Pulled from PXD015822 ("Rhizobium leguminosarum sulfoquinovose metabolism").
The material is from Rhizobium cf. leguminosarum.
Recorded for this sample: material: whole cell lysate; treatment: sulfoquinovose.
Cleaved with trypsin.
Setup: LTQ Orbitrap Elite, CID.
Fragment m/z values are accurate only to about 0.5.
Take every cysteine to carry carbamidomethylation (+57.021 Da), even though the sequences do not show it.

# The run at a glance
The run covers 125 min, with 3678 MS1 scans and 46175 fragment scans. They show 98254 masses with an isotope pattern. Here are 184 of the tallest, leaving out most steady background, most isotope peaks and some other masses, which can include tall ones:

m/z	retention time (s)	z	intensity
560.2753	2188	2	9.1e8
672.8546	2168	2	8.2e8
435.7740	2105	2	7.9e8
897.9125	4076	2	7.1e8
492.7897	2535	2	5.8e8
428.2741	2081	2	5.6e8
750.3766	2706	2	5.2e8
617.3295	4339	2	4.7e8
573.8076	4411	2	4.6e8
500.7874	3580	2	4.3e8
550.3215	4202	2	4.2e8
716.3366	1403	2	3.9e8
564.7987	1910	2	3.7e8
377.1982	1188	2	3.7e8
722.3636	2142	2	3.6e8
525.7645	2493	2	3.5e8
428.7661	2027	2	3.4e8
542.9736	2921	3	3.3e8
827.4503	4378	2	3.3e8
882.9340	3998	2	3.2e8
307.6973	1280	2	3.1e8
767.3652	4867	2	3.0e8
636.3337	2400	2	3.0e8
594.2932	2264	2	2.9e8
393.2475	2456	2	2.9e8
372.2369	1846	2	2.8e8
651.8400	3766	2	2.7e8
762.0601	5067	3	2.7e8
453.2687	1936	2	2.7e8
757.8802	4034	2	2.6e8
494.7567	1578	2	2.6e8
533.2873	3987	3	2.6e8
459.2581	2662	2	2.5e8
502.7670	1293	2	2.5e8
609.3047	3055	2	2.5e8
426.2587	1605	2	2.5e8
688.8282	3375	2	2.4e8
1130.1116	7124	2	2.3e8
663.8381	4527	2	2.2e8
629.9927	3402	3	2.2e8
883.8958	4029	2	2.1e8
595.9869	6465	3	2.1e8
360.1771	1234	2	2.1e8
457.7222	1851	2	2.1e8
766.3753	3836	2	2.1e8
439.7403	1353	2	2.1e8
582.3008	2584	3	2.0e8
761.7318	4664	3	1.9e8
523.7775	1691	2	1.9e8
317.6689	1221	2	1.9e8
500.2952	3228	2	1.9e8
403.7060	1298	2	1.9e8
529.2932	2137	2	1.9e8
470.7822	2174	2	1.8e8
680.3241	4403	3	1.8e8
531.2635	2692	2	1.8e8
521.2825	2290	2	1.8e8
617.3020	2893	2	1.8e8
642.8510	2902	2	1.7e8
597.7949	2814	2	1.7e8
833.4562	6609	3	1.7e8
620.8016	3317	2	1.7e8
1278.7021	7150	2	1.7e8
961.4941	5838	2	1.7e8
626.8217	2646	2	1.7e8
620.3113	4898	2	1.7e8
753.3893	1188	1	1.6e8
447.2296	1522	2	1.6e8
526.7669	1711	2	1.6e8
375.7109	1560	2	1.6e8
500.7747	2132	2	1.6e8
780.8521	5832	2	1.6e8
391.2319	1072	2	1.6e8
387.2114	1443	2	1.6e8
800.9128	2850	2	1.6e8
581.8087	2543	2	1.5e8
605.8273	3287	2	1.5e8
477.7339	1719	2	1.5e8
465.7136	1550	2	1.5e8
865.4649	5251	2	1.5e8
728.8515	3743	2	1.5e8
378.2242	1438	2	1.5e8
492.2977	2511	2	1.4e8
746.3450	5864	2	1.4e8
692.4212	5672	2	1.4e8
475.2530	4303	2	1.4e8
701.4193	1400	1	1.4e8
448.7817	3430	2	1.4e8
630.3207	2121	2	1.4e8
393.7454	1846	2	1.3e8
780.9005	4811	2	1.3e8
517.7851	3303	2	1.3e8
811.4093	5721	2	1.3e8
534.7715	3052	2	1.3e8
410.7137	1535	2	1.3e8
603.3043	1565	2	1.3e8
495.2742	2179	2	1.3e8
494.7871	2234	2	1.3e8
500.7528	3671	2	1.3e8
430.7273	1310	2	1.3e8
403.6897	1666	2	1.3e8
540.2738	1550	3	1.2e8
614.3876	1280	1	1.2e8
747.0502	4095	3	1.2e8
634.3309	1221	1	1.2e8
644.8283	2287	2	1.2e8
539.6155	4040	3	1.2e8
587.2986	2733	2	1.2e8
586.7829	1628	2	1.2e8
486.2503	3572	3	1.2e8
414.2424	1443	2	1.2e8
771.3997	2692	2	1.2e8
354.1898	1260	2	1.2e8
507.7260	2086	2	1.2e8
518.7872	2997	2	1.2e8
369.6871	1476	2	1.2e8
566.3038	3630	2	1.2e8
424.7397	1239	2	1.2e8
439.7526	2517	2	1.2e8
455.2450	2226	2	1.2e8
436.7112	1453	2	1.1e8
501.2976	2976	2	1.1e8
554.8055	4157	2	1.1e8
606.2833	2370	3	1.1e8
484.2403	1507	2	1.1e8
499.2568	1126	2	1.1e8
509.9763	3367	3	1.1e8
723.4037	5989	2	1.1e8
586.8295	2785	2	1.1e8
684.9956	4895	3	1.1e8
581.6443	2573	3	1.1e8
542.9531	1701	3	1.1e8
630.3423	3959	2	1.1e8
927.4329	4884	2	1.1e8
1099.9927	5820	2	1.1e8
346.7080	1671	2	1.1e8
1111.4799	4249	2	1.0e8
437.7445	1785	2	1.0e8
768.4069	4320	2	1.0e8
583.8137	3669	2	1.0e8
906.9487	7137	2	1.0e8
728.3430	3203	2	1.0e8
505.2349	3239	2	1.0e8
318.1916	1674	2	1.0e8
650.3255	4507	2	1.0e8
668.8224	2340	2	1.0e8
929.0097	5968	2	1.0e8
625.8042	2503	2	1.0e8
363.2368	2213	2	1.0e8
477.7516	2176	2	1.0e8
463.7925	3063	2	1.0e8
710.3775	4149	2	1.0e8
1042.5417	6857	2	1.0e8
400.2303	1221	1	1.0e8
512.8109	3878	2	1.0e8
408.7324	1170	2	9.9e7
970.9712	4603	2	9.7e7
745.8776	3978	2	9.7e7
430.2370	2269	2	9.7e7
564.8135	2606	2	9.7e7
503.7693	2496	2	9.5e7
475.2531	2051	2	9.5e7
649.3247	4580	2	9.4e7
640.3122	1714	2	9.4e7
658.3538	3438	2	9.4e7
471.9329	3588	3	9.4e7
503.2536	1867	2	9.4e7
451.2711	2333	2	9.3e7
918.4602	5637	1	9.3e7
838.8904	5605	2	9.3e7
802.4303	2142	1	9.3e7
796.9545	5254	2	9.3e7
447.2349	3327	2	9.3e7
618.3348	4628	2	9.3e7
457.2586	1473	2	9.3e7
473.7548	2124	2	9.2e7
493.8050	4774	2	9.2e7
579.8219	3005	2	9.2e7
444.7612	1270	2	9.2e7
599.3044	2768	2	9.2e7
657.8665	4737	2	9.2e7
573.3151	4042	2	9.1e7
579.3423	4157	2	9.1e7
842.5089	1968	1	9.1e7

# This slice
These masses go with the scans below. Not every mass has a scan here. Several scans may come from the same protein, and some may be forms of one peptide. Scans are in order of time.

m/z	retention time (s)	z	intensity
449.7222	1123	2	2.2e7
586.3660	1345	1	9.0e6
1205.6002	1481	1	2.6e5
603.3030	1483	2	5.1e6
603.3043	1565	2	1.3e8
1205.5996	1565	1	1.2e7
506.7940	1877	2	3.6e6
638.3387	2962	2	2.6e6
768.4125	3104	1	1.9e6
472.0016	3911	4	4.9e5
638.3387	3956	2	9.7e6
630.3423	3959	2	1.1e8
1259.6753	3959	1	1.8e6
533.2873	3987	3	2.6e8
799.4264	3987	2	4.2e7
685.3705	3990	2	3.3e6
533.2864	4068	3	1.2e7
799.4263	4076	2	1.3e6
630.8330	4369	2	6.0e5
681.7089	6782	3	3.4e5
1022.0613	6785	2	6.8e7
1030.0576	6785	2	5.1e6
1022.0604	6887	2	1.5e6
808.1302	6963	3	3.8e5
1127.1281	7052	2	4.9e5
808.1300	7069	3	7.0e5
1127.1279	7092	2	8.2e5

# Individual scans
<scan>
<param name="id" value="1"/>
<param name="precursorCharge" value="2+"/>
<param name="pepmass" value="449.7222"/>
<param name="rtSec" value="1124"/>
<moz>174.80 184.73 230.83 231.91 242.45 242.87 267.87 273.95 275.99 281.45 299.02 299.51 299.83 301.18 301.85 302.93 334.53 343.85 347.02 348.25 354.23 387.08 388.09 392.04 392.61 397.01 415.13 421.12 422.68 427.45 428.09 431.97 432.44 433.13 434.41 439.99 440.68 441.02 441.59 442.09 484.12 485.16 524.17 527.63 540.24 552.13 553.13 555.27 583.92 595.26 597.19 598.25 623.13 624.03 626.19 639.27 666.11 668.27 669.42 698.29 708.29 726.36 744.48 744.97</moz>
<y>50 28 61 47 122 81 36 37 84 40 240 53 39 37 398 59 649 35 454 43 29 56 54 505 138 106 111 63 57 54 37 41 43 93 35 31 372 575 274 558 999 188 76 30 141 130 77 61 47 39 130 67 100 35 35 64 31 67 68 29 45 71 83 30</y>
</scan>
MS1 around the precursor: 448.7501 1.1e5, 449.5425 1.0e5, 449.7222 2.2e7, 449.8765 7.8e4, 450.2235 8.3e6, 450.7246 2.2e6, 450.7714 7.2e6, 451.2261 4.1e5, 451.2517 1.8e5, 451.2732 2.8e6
Assignment: DDALHATR (confidence 0.99)
From: Chaperonin GroEL (groL, A0A7Y2W4X6, Rhizobium laguerreae)
Identified fragments:
y4: 484.12
y6 2+: 334.53
p-H2O 2+: 441.02
y7 2+: 392.04
y3: 347.02
b3: 301.85
y5 2+: 299.02
y4 iso1: 485.16
y5: 597.19
b5: 552.13
y4 2+: 242.45
b4: 415.13
b4-H2O: 397.01
b6: 623.13
y2: 275.99
y6: 668.27
y5 iso1: 598.25
b2: 230.83
a4: 387.08
a3: 273.95
b6 iso1: 624.03

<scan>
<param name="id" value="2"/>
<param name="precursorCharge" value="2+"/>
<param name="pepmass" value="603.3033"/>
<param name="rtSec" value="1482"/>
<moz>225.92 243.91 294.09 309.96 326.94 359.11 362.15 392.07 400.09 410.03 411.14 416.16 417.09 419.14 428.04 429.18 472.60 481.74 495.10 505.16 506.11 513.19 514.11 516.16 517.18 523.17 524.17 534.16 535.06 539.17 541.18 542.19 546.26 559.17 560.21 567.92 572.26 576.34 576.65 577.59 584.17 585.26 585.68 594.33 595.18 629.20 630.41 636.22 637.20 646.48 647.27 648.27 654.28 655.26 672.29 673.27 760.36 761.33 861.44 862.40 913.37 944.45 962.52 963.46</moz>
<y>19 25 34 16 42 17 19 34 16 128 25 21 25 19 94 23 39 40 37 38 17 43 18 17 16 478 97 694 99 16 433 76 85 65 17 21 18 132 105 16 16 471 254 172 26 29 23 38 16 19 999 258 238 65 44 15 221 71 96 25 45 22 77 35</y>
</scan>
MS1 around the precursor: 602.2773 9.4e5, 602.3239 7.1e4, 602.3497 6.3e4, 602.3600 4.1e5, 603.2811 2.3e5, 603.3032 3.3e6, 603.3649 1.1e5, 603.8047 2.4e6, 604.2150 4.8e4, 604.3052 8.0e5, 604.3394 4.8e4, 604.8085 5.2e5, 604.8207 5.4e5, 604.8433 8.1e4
Assignment: ENTTIIDGAGSK (confidence 0.99)
From: Chaperonin GroEL (groL, A0A7Y2W4X6, Rhizobium laguerreae)
Identified fragments:
y7: 647.27
y6: 534.16
b5-H2O: 541.18
y7 iso1: 648.27
b6-H2O: 654.28
y8: 760.36
p-H2O 2+: 594.33
y6 iso1: 535.06
y9: 861.44
b4-H2O: 428.04
y10: 962.52
y8 iso1: 761.33
b5: 559.17
b6: 672.29
y10 2+: 481.74
y10 iso1: 963.46
y7-H2O: 629.20
y9 iso1: 862.40
b2: 243.91
y4: 362.15
y5: 419.14
b5 iso1: 560.21
b6 iso1: 673.27

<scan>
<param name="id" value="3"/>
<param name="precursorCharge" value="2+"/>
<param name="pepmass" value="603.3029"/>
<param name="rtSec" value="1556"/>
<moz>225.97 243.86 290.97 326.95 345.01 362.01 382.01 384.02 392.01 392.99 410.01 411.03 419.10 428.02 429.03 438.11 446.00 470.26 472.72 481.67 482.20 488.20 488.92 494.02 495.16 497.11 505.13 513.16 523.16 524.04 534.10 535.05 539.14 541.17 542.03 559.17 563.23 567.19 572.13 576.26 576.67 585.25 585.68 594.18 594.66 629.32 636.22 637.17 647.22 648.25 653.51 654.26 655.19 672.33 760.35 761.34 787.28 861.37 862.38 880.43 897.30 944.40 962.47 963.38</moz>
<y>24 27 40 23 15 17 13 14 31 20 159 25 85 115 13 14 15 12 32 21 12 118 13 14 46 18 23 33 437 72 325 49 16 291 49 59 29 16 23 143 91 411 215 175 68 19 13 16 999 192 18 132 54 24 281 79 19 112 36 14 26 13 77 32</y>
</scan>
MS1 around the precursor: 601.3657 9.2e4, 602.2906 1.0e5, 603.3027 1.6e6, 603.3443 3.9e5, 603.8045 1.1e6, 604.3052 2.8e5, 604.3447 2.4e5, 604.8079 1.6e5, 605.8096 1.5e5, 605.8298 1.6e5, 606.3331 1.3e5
Same precursor as scan 2. Shared peaks include scan 2's b6, y5, y6, y7, y8, y9, y10 and y10 2+.
Assignment: ENTTIIDGAGSK (confidence 0.99)
From: Chaperonin GroEL (groL, A0A7Y2W4X6, Rhizobium laguerreae)
Identified fragments:
y7: 647.22
y6: 534.10
b5-H2O: 541.17
y8: 760.35
y7 iso1: 648.25
p-H2O 2+: 594.18
b6-H2O: 654.26
b4-H2O: 428.02
y9: 861.37
y5: 419.10
y8 iso1: 761.34
y10: 962.47
b5: 559.17
b5-H2O iso1: 542.03
y6 iso1: 535.05
y3: 290.97
y9 iso1: 862.38
y10 iso1: 963.38
b2: 243.86
b9-H2O: 897.30
b2-H2O: 225.97
b6: 672.33
b3-H2O: 326.95
y10 2+: 481.67
b7: 787.28

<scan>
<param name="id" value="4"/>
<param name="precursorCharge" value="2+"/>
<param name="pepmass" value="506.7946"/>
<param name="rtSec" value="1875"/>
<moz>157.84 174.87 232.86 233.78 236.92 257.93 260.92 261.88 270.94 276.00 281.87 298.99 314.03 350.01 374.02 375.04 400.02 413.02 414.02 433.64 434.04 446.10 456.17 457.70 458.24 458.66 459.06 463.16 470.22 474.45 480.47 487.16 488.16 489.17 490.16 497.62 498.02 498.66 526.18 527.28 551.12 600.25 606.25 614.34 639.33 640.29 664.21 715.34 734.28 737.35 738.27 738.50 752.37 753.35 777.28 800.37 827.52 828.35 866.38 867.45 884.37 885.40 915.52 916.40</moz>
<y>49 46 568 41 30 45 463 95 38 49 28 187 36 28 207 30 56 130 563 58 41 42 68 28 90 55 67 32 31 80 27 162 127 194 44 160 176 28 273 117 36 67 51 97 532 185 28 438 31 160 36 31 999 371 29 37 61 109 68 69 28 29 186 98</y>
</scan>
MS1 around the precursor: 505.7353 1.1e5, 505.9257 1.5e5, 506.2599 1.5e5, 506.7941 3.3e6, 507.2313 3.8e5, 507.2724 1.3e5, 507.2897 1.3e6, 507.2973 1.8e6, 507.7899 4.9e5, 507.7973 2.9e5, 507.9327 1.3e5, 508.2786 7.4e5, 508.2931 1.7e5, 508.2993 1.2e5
Assignment: PYILIHEK (confidence 0.50); or PYILLHEK (confidence 0.50)
Leucine and isoleucine cannot be told apart here.
From: Chaperonin GroEL (groL, A0A7Y2W4X6, Rhizobium laguerreae)
Identified fragments, assuming the first:
y6: 752.37
a2: 232.86
y5: 639.33
b2: 260.92
y6 iso1: 753.35
y4: 526.18
b3: 374.02
y7: 915.52
y5 iso1: 640.29
p-H2O 2+: 498.02
b4: 487.16
b6: 737.35
y3: 413.02
y4 iso1: 527.28
y7 iso1: 916.40
y7 2+: 458.24
b7: 866.38
b5: 600.25
y2: 276.00
b6 iso1: 738.27
y6-H2O: 734.28
b3 iso1: 375.04

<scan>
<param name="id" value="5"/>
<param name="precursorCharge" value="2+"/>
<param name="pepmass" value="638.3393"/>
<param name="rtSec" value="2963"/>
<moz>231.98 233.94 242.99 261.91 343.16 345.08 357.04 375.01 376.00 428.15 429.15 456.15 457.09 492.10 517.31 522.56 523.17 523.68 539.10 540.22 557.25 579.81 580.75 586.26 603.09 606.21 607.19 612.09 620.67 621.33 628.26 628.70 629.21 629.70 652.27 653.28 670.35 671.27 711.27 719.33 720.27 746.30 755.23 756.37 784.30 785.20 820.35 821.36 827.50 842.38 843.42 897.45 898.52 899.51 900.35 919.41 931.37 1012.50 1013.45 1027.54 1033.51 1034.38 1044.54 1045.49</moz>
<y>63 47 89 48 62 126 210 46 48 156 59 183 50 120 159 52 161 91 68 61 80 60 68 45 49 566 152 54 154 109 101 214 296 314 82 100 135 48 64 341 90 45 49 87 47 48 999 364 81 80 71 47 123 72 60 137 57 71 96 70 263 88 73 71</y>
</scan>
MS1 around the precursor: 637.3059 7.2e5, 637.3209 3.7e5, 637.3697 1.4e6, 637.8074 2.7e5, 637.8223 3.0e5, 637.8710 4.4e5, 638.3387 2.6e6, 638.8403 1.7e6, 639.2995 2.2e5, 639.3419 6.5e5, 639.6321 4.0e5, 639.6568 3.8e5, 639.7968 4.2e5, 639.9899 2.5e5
Assignment: LENVTLNM[Oxidation]LGR (confidence 0.99)
From: Chaperonin GroEL (groL, A0A7Y2W4X6, Rhizobium laguerreae)
Identified fragments:
y7: 820.35
y5: 606.21
y7 iso1: 821.36
y6: 719.33
p-H2O 2+: 629.21
y9: 1033.51
b3: 357.04
b4: 456.15
y9 2+: 517.31
a4: 428.15
y5 iso1: 607.19
y8: 919.41
b6: 670.35
y3: 345.08
y4: 492.10
b6-NH3: 653.28
y6 iso1: 720.27
b2: 242.99
y9 iso1: 1034.38
a7: 756.37
b6-H2O: 652.27
b5: 557.25
b9: 1044.54
b9-NH3: 1027.54
b5-H2O: 539.10
y2: 231.98
b8: 931.37
b4 iso1: 457.09
b6 iso1: 671.27
b7: 784.30

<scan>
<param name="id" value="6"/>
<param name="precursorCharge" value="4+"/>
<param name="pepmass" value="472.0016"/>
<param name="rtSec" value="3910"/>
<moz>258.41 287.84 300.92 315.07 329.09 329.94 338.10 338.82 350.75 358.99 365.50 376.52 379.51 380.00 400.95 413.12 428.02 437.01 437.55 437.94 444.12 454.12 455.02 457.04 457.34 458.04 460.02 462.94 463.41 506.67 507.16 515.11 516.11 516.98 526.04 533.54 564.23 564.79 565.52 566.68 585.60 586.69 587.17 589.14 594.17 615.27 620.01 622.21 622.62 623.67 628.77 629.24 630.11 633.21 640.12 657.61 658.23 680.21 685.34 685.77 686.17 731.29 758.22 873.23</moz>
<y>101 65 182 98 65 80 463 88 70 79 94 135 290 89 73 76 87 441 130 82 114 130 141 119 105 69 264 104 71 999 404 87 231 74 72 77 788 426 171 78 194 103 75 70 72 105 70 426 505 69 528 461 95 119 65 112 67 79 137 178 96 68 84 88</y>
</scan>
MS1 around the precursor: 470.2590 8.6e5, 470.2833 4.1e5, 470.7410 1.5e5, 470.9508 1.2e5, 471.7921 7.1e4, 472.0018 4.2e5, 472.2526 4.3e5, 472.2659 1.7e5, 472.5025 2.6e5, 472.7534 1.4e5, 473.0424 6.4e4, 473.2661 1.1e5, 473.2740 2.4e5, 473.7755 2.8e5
Assignment: MRVELEDPYILIHEK (confidence 0.65); or MRVELEDPYILLHEK (confidence 0.30)
Leucine and isoleucine cannot be told apart here.
From: Chaperonin GroEL (groL, A0A7Y2W4X6, Rhizobium laguerreae)
Identified fragments, assuming the first:
y8 2+: 506.67
y9 2+: 564.23
y10 2+: 628.77
b7 2+: 437.01
b4: 516.11
y14 3+: 585.60
y11 2+: 685.77
b6 2+: 380.00
b7: 873.23
b6: 758.22
y3: 413.12
b4 iso1: 516.98

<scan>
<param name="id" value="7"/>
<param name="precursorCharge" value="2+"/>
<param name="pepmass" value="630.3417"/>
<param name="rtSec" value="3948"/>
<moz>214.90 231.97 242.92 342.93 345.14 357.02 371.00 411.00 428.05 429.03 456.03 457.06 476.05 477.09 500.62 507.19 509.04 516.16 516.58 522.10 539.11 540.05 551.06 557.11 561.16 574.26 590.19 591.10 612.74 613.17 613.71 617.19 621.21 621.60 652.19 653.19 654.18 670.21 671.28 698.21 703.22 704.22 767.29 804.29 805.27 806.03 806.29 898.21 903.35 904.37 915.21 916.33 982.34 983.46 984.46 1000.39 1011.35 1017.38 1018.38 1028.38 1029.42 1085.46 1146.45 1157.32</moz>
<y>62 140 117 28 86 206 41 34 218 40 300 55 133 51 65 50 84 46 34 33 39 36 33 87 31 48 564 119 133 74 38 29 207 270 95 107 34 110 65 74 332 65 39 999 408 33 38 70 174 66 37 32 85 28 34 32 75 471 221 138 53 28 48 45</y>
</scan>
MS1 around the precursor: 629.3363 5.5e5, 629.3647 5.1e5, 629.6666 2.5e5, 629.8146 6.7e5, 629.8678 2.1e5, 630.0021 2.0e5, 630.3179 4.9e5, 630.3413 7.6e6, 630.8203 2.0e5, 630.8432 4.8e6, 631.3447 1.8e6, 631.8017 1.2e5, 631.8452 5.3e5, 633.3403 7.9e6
Relative to scan 5, this peptide measures about 16.00 Da lighter. The peaks in common include scan 5's b2, b3, b4, b5, b6, y2 and y3. Shifted by that mass: scan 5's b8 to 915.21, b9 to 1028.38, y4 to 476.05, y5 to 590.19, y6 to 703.22.
Assignment: LENVTLNMLGR (confidence 0.99)
From: Chaperonin GroEL (groL, A0A7Y2W4X6, Rhizobium laguerreae)
Identified fragments:
y7: 804.29
y5: 590.19
y9: 1017.38
y7 iso1: 805.27
y6: 703.22
b4: 456.03
y9 iso1: 1018.38
a4: 428.05
p-H2O 2+: 621.21
b3: 357.02
y8: 903.35
y2: 231.97
b9: 1028.38
y4: 476.05
y5 iso1: 591.10
b2: 242.92
b6: 670.21
b6-NH3: 653.19
b6-H2O: 652.19
b5: 557.11
y3: 345.14
y9 2+: 509.04
b9-NH3: 1011.35
b8-NH3: 898.21
y8 iso1: 904.37
y6 iso1: 704.22
b4 iso1: 457.06
b9 iso1: 1029.42
y4 iso1: 477.09
y10: 1146.45
b7-NH3: 767.29
b5-H2O: 539.11
b8: 915.21
b6-NH3 iso1: 654.18
b10: 1085.46

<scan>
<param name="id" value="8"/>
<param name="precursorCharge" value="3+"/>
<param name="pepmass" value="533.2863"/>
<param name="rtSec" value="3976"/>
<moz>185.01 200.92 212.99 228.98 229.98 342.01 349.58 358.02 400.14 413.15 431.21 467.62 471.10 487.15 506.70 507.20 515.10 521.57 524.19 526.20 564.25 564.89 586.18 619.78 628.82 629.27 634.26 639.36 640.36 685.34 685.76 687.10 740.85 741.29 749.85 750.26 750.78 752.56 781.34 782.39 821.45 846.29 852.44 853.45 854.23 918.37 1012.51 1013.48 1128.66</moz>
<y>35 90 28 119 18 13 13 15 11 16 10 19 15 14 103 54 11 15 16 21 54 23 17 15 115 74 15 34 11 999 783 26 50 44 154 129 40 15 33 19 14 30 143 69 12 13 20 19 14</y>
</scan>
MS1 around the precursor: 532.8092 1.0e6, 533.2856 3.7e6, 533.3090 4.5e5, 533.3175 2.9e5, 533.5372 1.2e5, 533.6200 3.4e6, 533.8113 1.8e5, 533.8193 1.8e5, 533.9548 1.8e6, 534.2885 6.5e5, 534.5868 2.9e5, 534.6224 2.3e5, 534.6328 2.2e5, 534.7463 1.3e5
Assignment: VELEDPYILIHEK (confidence 0.65); or VELEDPYILLHEK (confidence 0.30)
Leucine and isoleucine cannot be told apart here.
From: Chaperonin GroEL (groL, A0A7Y2W4X6, Rhizobium laguerreae)
Identified fragments, assuming the first:
y11 2+: 685.34
y12 2+: 749.85
b2: 228.98
y10 2+: 628.82
y8 2+: 506.70
a2: 200.92
y9 2+: 564.25
y12-H2O 2+: 740.85
y5: 639.36
b7: 846.29
y4: 526.20
y8: 1012.51
y5 iso1: 640.36

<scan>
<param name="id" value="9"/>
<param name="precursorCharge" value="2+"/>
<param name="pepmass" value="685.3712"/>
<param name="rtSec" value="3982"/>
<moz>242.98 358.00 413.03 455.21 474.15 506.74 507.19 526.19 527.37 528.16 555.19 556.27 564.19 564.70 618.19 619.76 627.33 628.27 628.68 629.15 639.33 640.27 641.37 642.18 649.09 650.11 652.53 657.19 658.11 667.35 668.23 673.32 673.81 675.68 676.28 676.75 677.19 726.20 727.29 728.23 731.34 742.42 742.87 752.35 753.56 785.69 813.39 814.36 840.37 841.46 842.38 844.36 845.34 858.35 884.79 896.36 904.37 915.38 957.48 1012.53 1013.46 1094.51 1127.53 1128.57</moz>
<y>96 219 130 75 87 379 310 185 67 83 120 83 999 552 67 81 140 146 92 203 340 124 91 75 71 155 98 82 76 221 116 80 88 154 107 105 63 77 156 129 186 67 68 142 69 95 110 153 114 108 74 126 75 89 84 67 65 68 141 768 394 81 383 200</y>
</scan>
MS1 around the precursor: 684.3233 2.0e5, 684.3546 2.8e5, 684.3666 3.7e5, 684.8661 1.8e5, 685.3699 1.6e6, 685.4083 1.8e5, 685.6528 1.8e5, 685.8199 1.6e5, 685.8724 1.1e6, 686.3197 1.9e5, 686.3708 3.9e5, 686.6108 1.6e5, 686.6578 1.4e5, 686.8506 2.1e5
Assignment: LEDPYILIHEK (confidence 0.75); or LEDPYILLHEK (confidence 0.20)
Leucine and isoleucine cannot be told apart here.
From: Chaperonin GroEL (groL, A0A7Y2W4X6, Rhizobium laguerreae)
Identified fragments, assuming the first:
y9 2+: 564.19
y8: 1012.53
y8 iso1: 1013.46
y9: 1127.53
y8 2+: 506.74
y5: 639.33
b3: 358.00
y9 iso1: 1128.57
b6: 731.34
y4: 526.19
y6: 752.35
b8: 957.48
y3: 413.03
b7: 844.36
y5 iso1: 640.27
p-H2O 2+: 676.28
b2: 242.98
y10 2+: 628.68
b9: 1094.51
b7 iso1: 845.34
b4: 455.21
y7: 915.38
b5: 618.19
y4 iso1: 527.37

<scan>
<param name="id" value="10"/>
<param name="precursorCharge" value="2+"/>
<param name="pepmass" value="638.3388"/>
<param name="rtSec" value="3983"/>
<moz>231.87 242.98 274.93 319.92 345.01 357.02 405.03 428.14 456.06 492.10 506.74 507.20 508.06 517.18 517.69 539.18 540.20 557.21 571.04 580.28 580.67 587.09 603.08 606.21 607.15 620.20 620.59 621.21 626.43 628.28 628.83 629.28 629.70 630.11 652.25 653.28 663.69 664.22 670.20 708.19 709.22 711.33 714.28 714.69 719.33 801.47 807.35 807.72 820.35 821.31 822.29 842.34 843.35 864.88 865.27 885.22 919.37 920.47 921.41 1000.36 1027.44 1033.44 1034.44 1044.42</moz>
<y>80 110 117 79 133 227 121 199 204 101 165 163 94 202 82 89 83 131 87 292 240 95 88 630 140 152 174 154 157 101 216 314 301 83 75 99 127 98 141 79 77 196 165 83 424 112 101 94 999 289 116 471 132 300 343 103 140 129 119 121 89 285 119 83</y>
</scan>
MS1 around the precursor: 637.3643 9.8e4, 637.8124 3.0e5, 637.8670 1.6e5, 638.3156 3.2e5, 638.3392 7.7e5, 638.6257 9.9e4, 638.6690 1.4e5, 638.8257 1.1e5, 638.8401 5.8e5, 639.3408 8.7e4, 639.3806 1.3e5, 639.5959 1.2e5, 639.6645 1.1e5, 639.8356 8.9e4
The same precursor as scan 5, but 17 min later. The peaks in common include that scan's y3, y4, y5, y6, y7, y8, y9 and y9 2+.
Assignment: LENVTLNM[Oxidation]LGR (confidence 0.99)
From: Chaperonin GroEL (groL, A0A7Y2W4X6, Rhizobium laguerreae)
Identified fragments:
y7: 820.35
y5: 606.21
y6: 719.33
p-H2O 2+: 629.28
y7 iso1: 821.31
y9: 1033.44
b3: 357.02
b4: 456.06
y9 2+: 517.18
a4: 428.14
b6: 670.20
y5 iso1: 607.15
y8: 919.37
y3: 345.01
b5: 557.21
y9 iso1: 1034.44
b2: 242.98
y4: 492.10
b6-NH3: 653.28
b5-H2O: 539.18
b9-NH3: 1027.44
b9: 1044.42
y2: 231.87
b6-H2O: 652.25

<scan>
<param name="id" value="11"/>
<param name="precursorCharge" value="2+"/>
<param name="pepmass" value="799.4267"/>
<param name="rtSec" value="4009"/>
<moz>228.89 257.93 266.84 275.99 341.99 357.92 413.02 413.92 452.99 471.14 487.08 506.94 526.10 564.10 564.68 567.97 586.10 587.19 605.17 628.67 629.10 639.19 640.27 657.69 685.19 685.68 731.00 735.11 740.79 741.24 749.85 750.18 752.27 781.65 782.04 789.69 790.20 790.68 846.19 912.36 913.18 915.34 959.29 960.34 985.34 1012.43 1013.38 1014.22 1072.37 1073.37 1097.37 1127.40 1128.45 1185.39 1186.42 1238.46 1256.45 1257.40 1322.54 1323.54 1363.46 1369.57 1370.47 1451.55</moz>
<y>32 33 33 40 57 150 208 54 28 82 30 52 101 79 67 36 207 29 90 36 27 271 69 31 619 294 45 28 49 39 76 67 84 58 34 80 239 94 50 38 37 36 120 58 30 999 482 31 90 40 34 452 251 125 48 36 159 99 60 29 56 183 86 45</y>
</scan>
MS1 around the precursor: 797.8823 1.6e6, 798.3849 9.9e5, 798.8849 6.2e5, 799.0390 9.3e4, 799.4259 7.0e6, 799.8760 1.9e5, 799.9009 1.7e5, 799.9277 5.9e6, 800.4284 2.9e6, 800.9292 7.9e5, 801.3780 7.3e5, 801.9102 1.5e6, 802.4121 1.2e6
Assignment: VELEDPYILIHEK (confidence 0.65); or VELEDPYILLHEK (confidence 0.30)
Leucine and isoleucine cannot be told apart here.
From: Chaperonin GroEL (groL, A0A7Y2W4X6, Rhizobium laguerreae)
Identified fragments, assuming the first:
y8: 1012.43
y11 2+: 685.19
y8 iso1: 1013.38
y9: 1127.40
y5: 639.19
y9 iso1: 1128.45
p-H2O 2+: 790.20
y3: 413.02
b5: 586.10
y11: 1369.57
y10: 1256.45
b10: 1185.39
b8: 959.29
y4: 526.10
y10 iso1: 1257.40
b9: 1072.37
y11 iso1: 1370.47
y6: 752.27
b4: 471.14
y9 2+: 564.10
y12 2+: 749.85
y5 iso1: 640.27
b11: 1322.54
b8 iso1: 960.34
b3: 341.99
y3 iso1: 413.92
b7: 846.19
b10 iso1: 1186.42
b12: 1451.55
b9 iso1: 1073.37
y2: 275.99
y10-H2O: 1238.46
y7: 915.34
y10 2+: 628.67
y2-H2O: 257.93
b2: 228.89
b11 iso1: 1323.54
b5 iso1: 587.19
b4-H2O: 452.99

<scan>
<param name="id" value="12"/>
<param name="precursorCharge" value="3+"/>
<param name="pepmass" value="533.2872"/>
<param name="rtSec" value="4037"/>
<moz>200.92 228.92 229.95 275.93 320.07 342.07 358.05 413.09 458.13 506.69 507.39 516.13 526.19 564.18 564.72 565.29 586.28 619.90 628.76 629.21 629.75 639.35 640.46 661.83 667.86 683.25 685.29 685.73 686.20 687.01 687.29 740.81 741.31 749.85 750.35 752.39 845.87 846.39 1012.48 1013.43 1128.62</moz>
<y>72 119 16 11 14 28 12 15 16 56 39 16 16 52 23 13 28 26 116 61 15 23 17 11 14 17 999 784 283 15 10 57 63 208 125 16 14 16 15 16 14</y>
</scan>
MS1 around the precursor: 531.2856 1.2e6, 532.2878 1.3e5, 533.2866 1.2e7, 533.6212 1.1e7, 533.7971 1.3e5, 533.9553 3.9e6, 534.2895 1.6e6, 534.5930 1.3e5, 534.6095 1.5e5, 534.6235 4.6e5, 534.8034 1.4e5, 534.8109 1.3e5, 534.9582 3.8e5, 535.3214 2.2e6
Assignment: VELEDPYILIHEK (confidence 0.65); or VELEDPYILLHEK (confidence 0.30)
Leucine and isoleucine cannot be told apart here.
From: Chaperonin GroEL (groL, A0A7Y2W4X6, Rhizobium laguerreae)
Identified fragments, assuming the first:
y11 2+: 685.29
y12 2+: 749.85
b2: 228.92
y10 2+: 628.76
a2: 200.92
y12-H2O 2+: 740.81
y8 2+: 506.69
y9 2+: 564.18
b5: 586.28
y10-H2O 2+: 619.90
y5: 639.35

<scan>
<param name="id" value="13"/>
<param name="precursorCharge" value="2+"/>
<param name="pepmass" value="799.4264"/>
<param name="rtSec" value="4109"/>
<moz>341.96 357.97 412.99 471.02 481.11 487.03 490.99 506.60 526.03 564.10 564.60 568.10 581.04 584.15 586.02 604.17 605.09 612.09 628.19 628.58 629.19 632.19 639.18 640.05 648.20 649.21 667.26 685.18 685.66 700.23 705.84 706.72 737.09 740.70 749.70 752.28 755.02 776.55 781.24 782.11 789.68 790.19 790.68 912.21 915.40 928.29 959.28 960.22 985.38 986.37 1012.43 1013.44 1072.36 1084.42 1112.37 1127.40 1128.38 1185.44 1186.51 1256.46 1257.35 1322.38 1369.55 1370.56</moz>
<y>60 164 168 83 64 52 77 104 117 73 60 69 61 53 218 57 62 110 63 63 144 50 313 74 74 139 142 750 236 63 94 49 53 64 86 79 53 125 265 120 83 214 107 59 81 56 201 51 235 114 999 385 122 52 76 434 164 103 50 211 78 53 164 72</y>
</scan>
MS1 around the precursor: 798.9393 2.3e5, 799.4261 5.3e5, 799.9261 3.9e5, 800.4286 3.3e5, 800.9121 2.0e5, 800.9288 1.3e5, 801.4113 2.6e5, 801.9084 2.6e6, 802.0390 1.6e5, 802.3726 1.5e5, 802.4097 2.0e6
Assignment: VELEDPYILIHEK (confidence 0.65); or VELEDPYILLHEK (confidence 0.30)
Leucine and isoleucine cannot be told apart here.
From: Chaperonin GroEL (groL, A0A7Y2W4X6, Rhizobium laguerreae)
Identified fragments, assuming the first:
y8: 1012.43
y11 2+: 685.18
y9: 1127.40
y8 iso1: 1013.44
y5: 639.18
b5: 586.02
p-H2O 2+: 790.19
y10: 1256.46
b8: 959.28
y3: 412.99
y9 iso1: 1128.38
y11: 1369.55
y10 2+: 629.19
b9: 1072.36
y4: 526.03
y8 2+: 506.60
b10: 1185.44
y12 2+: 749.70
b4: 471.02
y7: 915.40
y6: 752.28
y10 iso1: 1257.35
y5 iso1: 640.05
y9 2+: 564.10
y11 iso1: 1370.56
b5-H2O: 568.10
y12-H2O 2+: 740.70
b3: 341.96
b11: 1322.38
b8 iso1: 960.22
b10 iso1: 1186.51

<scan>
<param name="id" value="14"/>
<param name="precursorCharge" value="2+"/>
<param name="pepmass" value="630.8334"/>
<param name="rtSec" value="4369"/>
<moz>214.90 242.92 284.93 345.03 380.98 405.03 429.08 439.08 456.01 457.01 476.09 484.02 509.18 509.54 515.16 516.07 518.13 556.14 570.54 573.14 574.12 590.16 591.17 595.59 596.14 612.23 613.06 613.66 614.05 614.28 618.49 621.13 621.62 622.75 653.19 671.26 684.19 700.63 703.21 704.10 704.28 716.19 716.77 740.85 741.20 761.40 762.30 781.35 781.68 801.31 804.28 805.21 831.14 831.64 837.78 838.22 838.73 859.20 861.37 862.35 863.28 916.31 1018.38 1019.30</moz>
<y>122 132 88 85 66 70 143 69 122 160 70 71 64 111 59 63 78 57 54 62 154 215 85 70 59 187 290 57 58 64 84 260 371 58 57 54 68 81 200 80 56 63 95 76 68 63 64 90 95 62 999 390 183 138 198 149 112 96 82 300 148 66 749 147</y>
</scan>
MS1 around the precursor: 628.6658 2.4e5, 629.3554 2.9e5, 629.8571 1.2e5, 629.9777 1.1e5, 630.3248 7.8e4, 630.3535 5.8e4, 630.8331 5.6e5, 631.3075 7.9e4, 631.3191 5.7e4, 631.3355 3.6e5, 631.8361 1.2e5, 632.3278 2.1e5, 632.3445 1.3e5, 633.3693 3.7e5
Compared with scan 7, this peptide measures about 0.98 Da heavier. The peaks in common include scan 7's b2, y3, y4, y5, y6, y7 and y9 2+.
Assignment: LEN[Deamidated]VTLNMLGR (confidence 0.90)
From: Chaperonin GroEL (groL, A0A7Y2W4X6, Rhizobium laguerreae)
Identified fragments:
y7: 804.28
y9: 1018.38
y7 iso1: 805.21
p-H2O 2+: 621.62
y5: 590.16
y6: 703.21
b4: 457.01
y10 2+: 574.12
y9 iso1: 1019.30
a4: 429.08
b2: 242.92
a2 or y2-NH3: 214.90
y9 2+: 509.54
y5 iso1: 591.17
y3: 345.03
y6 iso1: 704.10
y4: 476.09
b4-H2O: 439.08
b8: 916.31
y5-NH3: 573.14
b6-H2O: 653.19
b6: 671.26

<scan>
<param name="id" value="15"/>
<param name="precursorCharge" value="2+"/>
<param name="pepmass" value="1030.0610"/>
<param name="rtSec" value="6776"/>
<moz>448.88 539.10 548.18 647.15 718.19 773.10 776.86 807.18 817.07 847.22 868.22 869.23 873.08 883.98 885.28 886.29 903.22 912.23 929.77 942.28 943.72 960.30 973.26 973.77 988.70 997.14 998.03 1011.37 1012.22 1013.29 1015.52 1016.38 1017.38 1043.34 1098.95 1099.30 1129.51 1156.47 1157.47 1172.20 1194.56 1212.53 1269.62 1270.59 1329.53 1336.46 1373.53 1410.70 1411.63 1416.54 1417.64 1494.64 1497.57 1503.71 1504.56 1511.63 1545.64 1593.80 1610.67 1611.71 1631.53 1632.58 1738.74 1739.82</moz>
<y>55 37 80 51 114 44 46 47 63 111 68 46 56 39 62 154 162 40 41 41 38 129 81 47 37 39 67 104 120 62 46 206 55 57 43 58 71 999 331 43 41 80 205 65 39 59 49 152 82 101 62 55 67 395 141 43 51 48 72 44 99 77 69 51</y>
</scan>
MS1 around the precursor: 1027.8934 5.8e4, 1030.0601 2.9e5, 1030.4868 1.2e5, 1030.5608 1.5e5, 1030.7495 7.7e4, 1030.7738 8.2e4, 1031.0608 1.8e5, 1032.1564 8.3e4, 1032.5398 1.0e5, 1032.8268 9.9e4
Assignment: LSNLQSM[Oxidation]LPVLEAVVQSSK (confidence 0.99)
From: Chaperonin GroEL (groL, A0A7Y2W4X6, Rhizobium laguerreae)
Identified fragments:
y11: 1156.47
y14: 1503.71
y11 iso1: 1157.47
y12: 1269.62
b8: 903.22
b8-NH3: 886.29
y14 iso1: 1504.56
y9: 960.30
y7: 718.19
y8: 847.22
y13: 1416.54
y15: 1631.53
y18 2+: 973.26
y5: 548.18
b11: 1212.53
y15 iso1: 1632.58
b15: 1610.67
b16: 1738.74
y12 iso1: 1270.59
y13 iso1: 1417.64
b8-H2O: 885.28
b10: 1099.30
b14-NH3: 1494.64
b16 iso1: 1739.82
y6: 647.15
b15-NH3: 1593.80
b7-NH3: 773.10
b15 iso1: 1611.71
b14: 1511.63
b11-H2O: 1194.56
y17 2+: 929.77
y9-H2O: 942.28
b5-NH3: 539.10

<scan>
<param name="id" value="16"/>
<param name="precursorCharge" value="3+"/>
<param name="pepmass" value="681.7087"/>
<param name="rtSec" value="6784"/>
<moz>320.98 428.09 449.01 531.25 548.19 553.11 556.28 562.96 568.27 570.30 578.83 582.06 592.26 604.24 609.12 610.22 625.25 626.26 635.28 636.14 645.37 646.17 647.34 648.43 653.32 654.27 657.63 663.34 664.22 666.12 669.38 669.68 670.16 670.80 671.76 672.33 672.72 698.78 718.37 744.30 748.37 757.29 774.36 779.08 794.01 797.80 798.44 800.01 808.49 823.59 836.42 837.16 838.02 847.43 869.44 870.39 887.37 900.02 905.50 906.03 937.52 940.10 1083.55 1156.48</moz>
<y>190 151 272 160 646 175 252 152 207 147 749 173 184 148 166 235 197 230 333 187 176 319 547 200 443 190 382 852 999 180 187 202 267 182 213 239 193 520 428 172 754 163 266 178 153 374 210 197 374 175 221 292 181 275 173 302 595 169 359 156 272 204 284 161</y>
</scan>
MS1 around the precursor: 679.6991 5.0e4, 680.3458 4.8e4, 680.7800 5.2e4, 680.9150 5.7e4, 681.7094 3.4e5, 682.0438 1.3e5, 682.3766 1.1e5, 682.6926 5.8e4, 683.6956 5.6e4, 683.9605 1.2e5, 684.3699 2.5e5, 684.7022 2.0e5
Against scan 15, the neutral mass is about 16.00 Da lighter. Recurring here: scan 15's y5, y6, y7 and y8. Moved by the same mass: that scan's b8 to 887.37, b10 to 1083.55.
Assignment: LSNLQSMLPVLEAVVQSSK (confidence 0.99)
From: Chaperonin GroEL (groL, A0A7Y2W4X6, Rhizobium laguerreae)
Identified fragments:
b12 2+: 663.34
b14 2+: 748.37
y11 2+: 578.83
y5: 548.19
b8: 887.37
y6: 647.34
b13 2+: 698.78
y7: 718.37
b15 2+: 797.80
y15 2+: 808.49
b17 2+: 905.50
y12 2+: 635.28
b8-NH3: 870.39
b10: 1083.55
y8: 847.43
b7: 774.36
b5: 556.28
b18-H2O 2+: 940.10
y6 iso1: 648.43
b6-H2O: 625.25
b8-H2O: 869.44
y14 2+: 744.30
b7-NH3: 757.29
y5-NH3: 531.25

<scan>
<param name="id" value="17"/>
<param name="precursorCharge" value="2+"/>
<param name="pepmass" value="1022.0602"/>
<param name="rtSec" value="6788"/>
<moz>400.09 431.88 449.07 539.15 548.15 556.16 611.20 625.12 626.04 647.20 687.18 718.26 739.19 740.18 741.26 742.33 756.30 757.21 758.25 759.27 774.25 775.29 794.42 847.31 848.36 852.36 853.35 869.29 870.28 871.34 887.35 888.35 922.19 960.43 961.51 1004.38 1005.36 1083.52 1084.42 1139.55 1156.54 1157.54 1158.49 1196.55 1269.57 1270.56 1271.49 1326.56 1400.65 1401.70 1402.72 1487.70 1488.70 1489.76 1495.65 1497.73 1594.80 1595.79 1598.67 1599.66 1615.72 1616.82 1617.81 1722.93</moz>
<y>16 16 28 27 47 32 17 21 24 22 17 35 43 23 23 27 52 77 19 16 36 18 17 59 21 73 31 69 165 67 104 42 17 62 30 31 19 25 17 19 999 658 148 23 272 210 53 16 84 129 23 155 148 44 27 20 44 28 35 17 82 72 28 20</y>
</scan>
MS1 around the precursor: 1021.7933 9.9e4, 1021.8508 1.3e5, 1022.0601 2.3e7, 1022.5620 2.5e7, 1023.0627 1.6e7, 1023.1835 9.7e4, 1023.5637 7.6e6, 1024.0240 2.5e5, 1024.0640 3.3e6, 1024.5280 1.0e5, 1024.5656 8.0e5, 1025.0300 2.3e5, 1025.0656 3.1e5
The same neutral mass as scan 16, at another charge and at about the same time. Shared peaks include scan 16's b5, b7, b8, b10, y5, y6, y7 and y8.
Assignment: LSNLQSMLPVLEAVVQSSK (confidence 0.99)
From: Chaperonin GroEL (groL, A0A7Y2W4X6, Rhizobium laguerreae)
Identified fragments:
y11: 1156.54
y11 iso1: 1157.54
y12: 1269.57
y12 iso1: 1270.56
b8-NH3: 870.28
y14: 1487.70
y14 iso1: 1488.70
b8: 887.35
y13: 1400.65
y15: 1615.72
b7-NH3: 757.21
y15 iso1: 1616.82
b8-H2O: 869.29
b8-NH3 iso1: 871.34
y9: 960.43
y8: 847.31
b7-H2O: 756.30
y5: 548.15
b15: 1594.80
b8 iso1: 888.35
b7: 774.25
y7: 718.26
y15-NH3: 1598.67
b5: 556.16
y9 iso1: 961.51
y4: 449.07
b15 iso1: 1595.79
b5-NH3: 539.15
b14: 1495.65
b10: 1083.52
b11: 1196.55
y6: 647.20
y8 iso1: 848.36
b6-H2O: 625.12
b16: 1722.93
y11-NH3: 1139.55
b7-NH3 iso1: 758.25
b7 iso1: 775.29
b10 iso1: 1084.42
y15-NH3 iso1: 1599.66

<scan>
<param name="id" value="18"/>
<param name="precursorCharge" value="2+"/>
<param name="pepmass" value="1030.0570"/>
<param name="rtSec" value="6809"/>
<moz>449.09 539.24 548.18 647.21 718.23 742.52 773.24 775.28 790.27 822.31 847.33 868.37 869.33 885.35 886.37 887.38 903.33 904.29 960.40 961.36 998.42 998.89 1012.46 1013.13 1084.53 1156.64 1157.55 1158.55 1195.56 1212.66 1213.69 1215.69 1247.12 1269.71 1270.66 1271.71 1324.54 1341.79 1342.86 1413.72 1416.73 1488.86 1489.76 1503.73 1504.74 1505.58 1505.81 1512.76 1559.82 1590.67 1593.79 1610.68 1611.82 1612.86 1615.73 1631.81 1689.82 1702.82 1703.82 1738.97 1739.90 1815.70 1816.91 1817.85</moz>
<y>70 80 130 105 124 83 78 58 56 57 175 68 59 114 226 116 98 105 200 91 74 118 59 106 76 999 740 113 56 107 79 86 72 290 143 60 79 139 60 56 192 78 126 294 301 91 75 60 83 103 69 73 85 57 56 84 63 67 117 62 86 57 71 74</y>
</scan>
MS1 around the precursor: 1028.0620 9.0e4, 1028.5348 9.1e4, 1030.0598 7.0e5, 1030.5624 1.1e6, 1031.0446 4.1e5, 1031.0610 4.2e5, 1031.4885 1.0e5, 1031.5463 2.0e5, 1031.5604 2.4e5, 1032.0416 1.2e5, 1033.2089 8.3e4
The same precursor as scan 15. The peaks in common include scan 15's y7, y8, y9, y11, y12, y13, y14 and y15.
Assignment: LSNLQSM[Oxidation]LPVLEAVVQSSK (confidence 0.99)
From: Chaperonin GroEL (groL, A0A7Y2W4X6, Rhizobium laguerreae)
Identified fragments:
y11: 1156.64
y11 iso1: 1157.55
y14 iso1: 1504.74
y14: 1503.73
y12: 1269.71
b8-NH3: 886.37
y9: 960.40
y13: 1416.73
y8: 847.33
y12 iso1: 1270.66
b12: 1341.79
y5: 548.18
y7: 718.23
b8-NH3 iso1: 887.38
b8-H2O: 885.35
b11: 1212.66
y6: 647.21
b8: 903.33
y9 iso1: 961.36
b15 iso1: 1611.82
y15: 1631.81
b5-NH3: 539.24
b11 iso1: 1213.69
b12-NH3: 1324.54
b7-NH3: 773.24
b15: 1610.68
y4: 449.09
b15-NH3: 1593.79
b16: 1738.97
b12 iso1: 1342.86
b7: 790.27
b11-NH3: 1195.56

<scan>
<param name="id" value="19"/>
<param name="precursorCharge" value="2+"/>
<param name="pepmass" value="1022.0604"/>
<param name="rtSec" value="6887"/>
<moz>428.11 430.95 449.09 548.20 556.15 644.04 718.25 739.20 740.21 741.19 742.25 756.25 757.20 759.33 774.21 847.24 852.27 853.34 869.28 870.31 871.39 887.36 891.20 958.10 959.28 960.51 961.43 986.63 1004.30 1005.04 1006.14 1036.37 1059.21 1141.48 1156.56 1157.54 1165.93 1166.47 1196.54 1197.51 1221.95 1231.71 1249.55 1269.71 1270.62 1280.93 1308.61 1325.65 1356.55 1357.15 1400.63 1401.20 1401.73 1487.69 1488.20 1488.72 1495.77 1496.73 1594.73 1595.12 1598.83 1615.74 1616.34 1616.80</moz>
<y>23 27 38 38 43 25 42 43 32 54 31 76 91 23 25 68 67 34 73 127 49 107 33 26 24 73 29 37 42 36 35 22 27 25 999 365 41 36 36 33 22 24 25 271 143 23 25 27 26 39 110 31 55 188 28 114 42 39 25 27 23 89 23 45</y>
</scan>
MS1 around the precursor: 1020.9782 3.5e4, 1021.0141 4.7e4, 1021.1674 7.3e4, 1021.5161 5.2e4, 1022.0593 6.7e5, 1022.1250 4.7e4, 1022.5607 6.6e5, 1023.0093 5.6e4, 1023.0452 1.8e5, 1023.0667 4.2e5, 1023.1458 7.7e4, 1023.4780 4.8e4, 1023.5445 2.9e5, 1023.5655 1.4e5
Same precursor as scan 17, but 2 min later. The peaks in common include scan 17's y7, y8, y9, y11, y12, y13, y14 and y15.
Assignment: LSNLQSMLPVLEAVVQSSK (confidence 0.99)
From: Chaperonin GroEL (groL, A0A7Y2W4X6, Rhizobium laguerreae)
Identified fragments:
y11: 1156.56
y11 iso1: 1157.54
y12: 1269.71
y14: 1487.69
y12 iso1: 1270.62
b8-NH3: 870.31
y13: 1400.63
b8: 887.36
b7-NH3: 757.20
y15: 1615.74
b7-H2O: 756.25
b8-H2O: 869.28
y9: 960.51
y8: 847.24
b8-NH3 iso1: 871.39
b5: 556.15
b14: 1495.77
y7: 718.25
b14 iso1: 1496.73
y4: 449.09
y5: 548.20
b11: 1196.54
b11 iso1: 1197.51
y9 iso1: 961.43
b12: 1325.65
b15: 1594.73
b12-NH3: 1308.61
b7: 774.21
b4: 428.11

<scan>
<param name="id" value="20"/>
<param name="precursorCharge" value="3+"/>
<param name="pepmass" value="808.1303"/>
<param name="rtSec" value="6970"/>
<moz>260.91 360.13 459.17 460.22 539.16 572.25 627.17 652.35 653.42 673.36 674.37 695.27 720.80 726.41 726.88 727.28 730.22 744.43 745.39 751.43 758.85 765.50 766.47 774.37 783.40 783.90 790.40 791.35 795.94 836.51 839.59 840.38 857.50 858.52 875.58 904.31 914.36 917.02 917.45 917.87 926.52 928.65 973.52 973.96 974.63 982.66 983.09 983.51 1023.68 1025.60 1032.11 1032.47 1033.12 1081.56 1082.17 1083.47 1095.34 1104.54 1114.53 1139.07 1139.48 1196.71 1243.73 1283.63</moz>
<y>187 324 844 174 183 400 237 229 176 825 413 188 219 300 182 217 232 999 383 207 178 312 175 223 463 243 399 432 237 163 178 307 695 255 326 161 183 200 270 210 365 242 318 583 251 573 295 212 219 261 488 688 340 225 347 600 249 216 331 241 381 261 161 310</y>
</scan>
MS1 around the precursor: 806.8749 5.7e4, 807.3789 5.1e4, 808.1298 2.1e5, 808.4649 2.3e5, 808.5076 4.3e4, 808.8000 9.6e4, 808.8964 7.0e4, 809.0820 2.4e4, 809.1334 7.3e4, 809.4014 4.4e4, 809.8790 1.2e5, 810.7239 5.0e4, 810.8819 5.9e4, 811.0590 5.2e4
Assignment: SKPLLIIAEDVEGEALATLVVNK (confidence 0.99)
From: Chaperonin GroEL (groL, A0A7Y2W4X6, Rhizobium laguerreae)
Identified fragments:
y7: 744.43
y4: 459.17
y6: 673.36
y8: 857.50
b20 2+: 1032.47
b19 2+: 982.66
b15 2+: 783.40
y6 iso1: 674.37
y5: 572.25
y7 iso1: 745.39
y11: 1114.53
b17 2+: 875.58
y3: 360.13
b19-H2O 2+: 973.52
b7: 765.50
b16 2+: 840.38
y8 iso1: 858.52
y9: 928.65
b22 2+: 1139.07
b6: 652.35
b21 2+: 1081.56
b15-H2O 2+: 774.37
y21 2+: 1104.54
b18-H2O 2+: 917.02
b5: 539.16
b7 iso1: 766.47
y4 iso1: 460.22
b8: 836.51
y12: 1243.73

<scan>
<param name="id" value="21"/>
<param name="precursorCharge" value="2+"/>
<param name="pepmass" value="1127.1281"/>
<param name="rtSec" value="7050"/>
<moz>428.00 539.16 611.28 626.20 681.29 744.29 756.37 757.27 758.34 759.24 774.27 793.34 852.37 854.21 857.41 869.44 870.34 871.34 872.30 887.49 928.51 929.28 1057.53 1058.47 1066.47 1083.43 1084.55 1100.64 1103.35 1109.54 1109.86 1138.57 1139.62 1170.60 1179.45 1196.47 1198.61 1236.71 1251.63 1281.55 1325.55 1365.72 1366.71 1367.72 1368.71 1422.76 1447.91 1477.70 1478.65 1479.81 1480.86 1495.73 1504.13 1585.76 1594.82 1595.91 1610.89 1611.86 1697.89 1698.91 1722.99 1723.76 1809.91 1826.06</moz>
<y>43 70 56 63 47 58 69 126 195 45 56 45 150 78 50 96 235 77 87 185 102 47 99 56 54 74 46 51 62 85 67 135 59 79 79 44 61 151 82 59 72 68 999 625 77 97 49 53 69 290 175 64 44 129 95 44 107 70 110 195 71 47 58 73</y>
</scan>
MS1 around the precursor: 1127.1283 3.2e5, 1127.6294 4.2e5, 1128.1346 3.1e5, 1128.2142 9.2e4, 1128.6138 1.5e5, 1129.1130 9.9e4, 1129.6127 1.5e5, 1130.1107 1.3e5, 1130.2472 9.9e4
Against scan 19, the neutral mass is about 210.14 Da heavier. Recurring here: scan 19's b7, b8, b11, b12, b14 and b15. Moved by the same mass: scan 19's y5 to 758.34 (y7 here), y7 to 928.51 (y9 here), y8 to 1057.53 (y10 here), y9 to 1170.60 (y11 here), y11 to 1366.71 (y13 here).
Assignment: LSNLQSMLPVLEAVVQSSKPL (confidence 0.99)
From: Chaperonin GroEL (groL, A0A7Y2W4X6, Rhizobium laguerreae)
Identified fragments:
y13: 1366.71
y13 iso1: 1367.72
y14: 1479.81
b8-NH3: 870.34
y7: 758.34
b8: 887.49
y14 iso1: 1480.86
b7-NH3: 757.27
y16: 1697.89
y15: 1610.89
y9: 928.51
y10: 1057.53
b8-H2O: 869.44
b15: 1594.82
y12-H2O: 1251.63
y11: 1170.60
b8-NH3 iso1: 871.34
b10: 1083.43
y17: 1826.06
b12: 1325.55
b16: 1722.99
b5-NH3: 539.16
y15 iso1: 1611.86
b7-H2O: 756.37
b14-NH3: 1478.65
b14: 1495.73
b6-NH3: 626.20
b17: 1809.91
y10 iso1: 1058.47
b7: 774.27
b10-NH3: 1066.47
b14-H2O: 1477.70
y8: 857.41
b10 iso1: 1084.55
y7 iso1: 759.24
b15 iso1: 1595.91
b11: 1196.47

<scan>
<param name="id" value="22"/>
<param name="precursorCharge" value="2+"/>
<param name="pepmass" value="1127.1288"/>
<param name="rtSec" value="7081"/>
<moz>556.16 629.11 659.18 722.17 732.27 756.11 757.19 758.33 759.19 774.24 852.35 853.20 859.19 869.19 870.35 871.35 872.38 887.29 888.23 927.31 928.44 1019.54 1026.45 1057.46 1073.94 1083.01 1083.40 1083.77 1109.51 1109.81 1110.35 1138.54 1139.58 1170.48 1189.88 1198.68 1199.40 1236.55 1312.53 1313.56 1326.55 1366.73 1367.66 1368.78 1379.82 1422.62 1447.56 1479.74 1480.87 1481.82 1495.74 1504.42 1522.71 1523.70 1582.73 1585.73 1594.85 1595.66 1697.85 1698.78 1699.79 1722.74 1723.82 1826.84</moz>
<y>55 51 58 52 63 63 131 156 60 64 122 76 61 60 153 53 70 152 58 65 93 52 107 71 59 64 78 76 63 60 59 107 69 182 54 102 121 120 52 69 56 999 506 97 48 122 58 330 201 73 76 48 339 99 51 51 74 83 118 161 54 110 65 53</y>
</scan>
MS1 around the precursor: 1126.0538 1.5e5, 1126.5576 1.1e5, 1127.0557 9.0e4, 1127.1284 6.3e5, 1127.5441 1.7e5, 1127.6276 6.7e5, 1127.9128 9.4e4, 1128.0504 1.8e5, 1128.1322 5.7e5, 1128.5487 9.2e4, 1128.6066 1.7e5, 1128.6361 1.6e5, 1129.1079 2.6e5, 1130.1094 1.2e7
Same precursor as scan 21. Recurring here: that scan's b16, y7, y9, y10, y11, y13, y14 and y16.
Assignment: LSNLQSMLPVLEAVVQSSKPL (confidence 0.90)
From: Chaperonin GroEL (groL, A0A7Y2W4X6, Rhizobium laguerreae)
Identified fragments:
y13: 1366.73
y13 iso1: 1367.66
y14: 1479.74
y14 iso1: 1480.87
y11: 1170.48
y7: 758.33
b8-NH3: 870.35
b8: 887.29
b7-NH3: 757.19
y16: 1697.85
b16: 1722.74
y9: 928.44
b15 iso1: 1595.66
b10: 1083.40
b14: 1495.74
b15: 1594.85
y10: 1057.46
b16 iso1: 1723.82
b7: 774.24
b7-H2O: 756.11
a8: 859.19
b8-H2O: 869.19
y7 iso1: 759.19
y6: 659.18
b8 iso1: 888.23
b5: 556.16
b8-NH3 iso1: 871.35

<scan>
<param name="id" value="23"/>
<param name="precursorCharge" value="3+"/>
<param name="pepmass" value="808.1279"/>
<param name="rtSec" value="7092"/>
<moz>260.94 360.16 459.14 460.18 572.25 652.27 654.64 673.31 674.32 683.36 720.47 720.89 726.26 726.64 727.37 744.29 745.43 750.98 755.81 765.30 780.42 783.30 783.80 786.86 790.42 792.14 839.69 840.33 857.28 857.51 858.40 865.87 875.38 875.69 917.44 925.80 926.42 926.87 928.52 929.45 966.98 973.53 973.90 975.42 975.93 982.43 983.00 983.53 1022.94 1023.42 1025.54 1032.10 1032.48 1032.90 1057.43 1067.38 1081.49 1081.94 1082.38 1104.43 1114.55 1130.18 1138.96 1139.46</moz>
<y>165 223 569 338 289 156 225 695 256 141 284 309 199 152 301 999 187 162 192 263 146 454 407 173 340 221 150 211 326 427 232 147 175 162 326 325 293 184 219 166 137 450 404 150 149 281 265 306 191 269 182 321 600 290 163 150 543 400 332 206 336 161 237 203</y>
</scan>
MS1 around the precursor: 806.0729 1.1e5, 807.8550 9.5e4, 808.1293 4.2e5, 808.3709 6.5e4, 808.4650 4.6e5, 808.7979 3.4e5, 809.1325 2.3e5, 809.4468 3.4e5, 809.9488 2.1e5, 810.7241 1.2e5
The same precursor as scan 20, but 2 min later. Recurring here: scan 20's y3, y4, y5, y6, y7, y8, y9 and y11.
Assignment: SKPLLIIAEDVEGEALATLVVNK (confidence 0.99)
From: Chaperonin GroEL (groL, A0A7Y2W4X6, Rhizobium laguerreae)
Identified fragments:
y7: 744.29
y6: 673.31
b20 2+: 1032.48
y4: 459.14
b21 2+: 1081.49
b15 2+: 783.30
b19-H2O 2+: 973.53
y8: 857.51
y11: 1114.55
b18 2+: 925.80
y5: 572.25
y14-H2O 2+: 720.47
b19 2+: 982.43
b7: 765.30
y6 iso1: 674.32
y8 iso1: 858.40
b12 2+: 654.64
y3: 360.16
y9: 928.52
b16 2+ or y8-NH3: 840.33
b20-H2O 2+: 1022.94
y7 iso1: 745.43
b17 2+: 875.38
y9 iso1: 929.45
y2: 260.94
y10: 1057.43
b6: 652.27
b13 2+: 683.36

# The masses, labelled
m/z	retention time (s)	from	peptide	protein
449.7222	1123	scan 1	DDALHATR	groL
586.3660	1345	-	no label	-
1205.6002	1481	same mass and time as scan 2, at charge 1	ENTTIIDGAGSK	groL
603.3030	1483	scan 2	ENTTIIDGAGSK	groL
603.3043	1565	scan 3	ENTTIIDGAGSK	groL
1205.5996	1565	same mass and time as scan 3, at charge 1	ENTTIIDGAGSK	groL
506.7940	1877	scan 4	PYILIHEK (I or L uncertain)	groL
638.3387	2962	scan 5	LENVTLNM[Oxidation]LGR	groL
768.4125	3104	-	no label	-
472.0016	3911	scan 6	MRVELEDPYILIHEK (I or L uncertain)	groL
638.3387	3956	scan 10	LENVTLNM[Oxidation]LGR	groL
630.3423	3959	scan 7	LENVTLNMLGR	groL
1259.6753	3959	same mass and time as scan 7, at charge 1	LENVTLNMLGR	groL
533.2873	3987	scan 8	VELEDPYILIHEK (I or L uncertain)	groL
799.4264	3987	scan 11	VELEDPYILIHEK (I or L uncertain)	groL
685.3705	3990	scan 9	LEDPYILIHEK (I or L uncertain)	groL
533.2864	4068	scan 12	VELEDPYILIHEK (I or L uncertain)	groL
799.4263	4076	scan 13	VELEDPYILIHEK (I or L uncertain)	groL
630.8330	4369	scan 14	LEN[Deamidated]VTLNMLGR	groL
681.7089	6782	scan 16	LSNLQSMLPVLEAVVQSSK	groL
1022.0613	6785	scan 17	LSNLQSMLPVLEAVVQSSK	groL
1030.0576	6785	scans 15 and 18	LSNLQSM[Oxidation]LPVLEAVVQSSK	groL
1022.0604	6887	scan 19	LSNLQSMLPVLEAVVQSSK	groL
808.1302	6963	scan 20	SKPLLIIAEDVEGEALATLVVNK	groL
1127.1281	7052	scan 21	LSNLQSMLPVLEAVVQSSKPL	groL
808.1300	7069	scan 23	SKPLLIIAEDVEGEALATLVVNK	groL
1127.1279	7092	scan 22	LSNLQSMLPVLEAVVQSSKPL	groL

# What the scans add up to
- Scans 1, 2, 3, 4, 5, 6, 7, 8, 9, 10, 11, 12, 13, 14, 15, 16, 17, 18, 19, 20, 21, 22 and 23: 10 peptides of Chaperonin GroEL (groL, A0A7Y2W4X6, Rhizobium laguerreae). These scans cover residues 211-225, 227-266, 309-319, 328-339 and 397-404 of its 542 residues.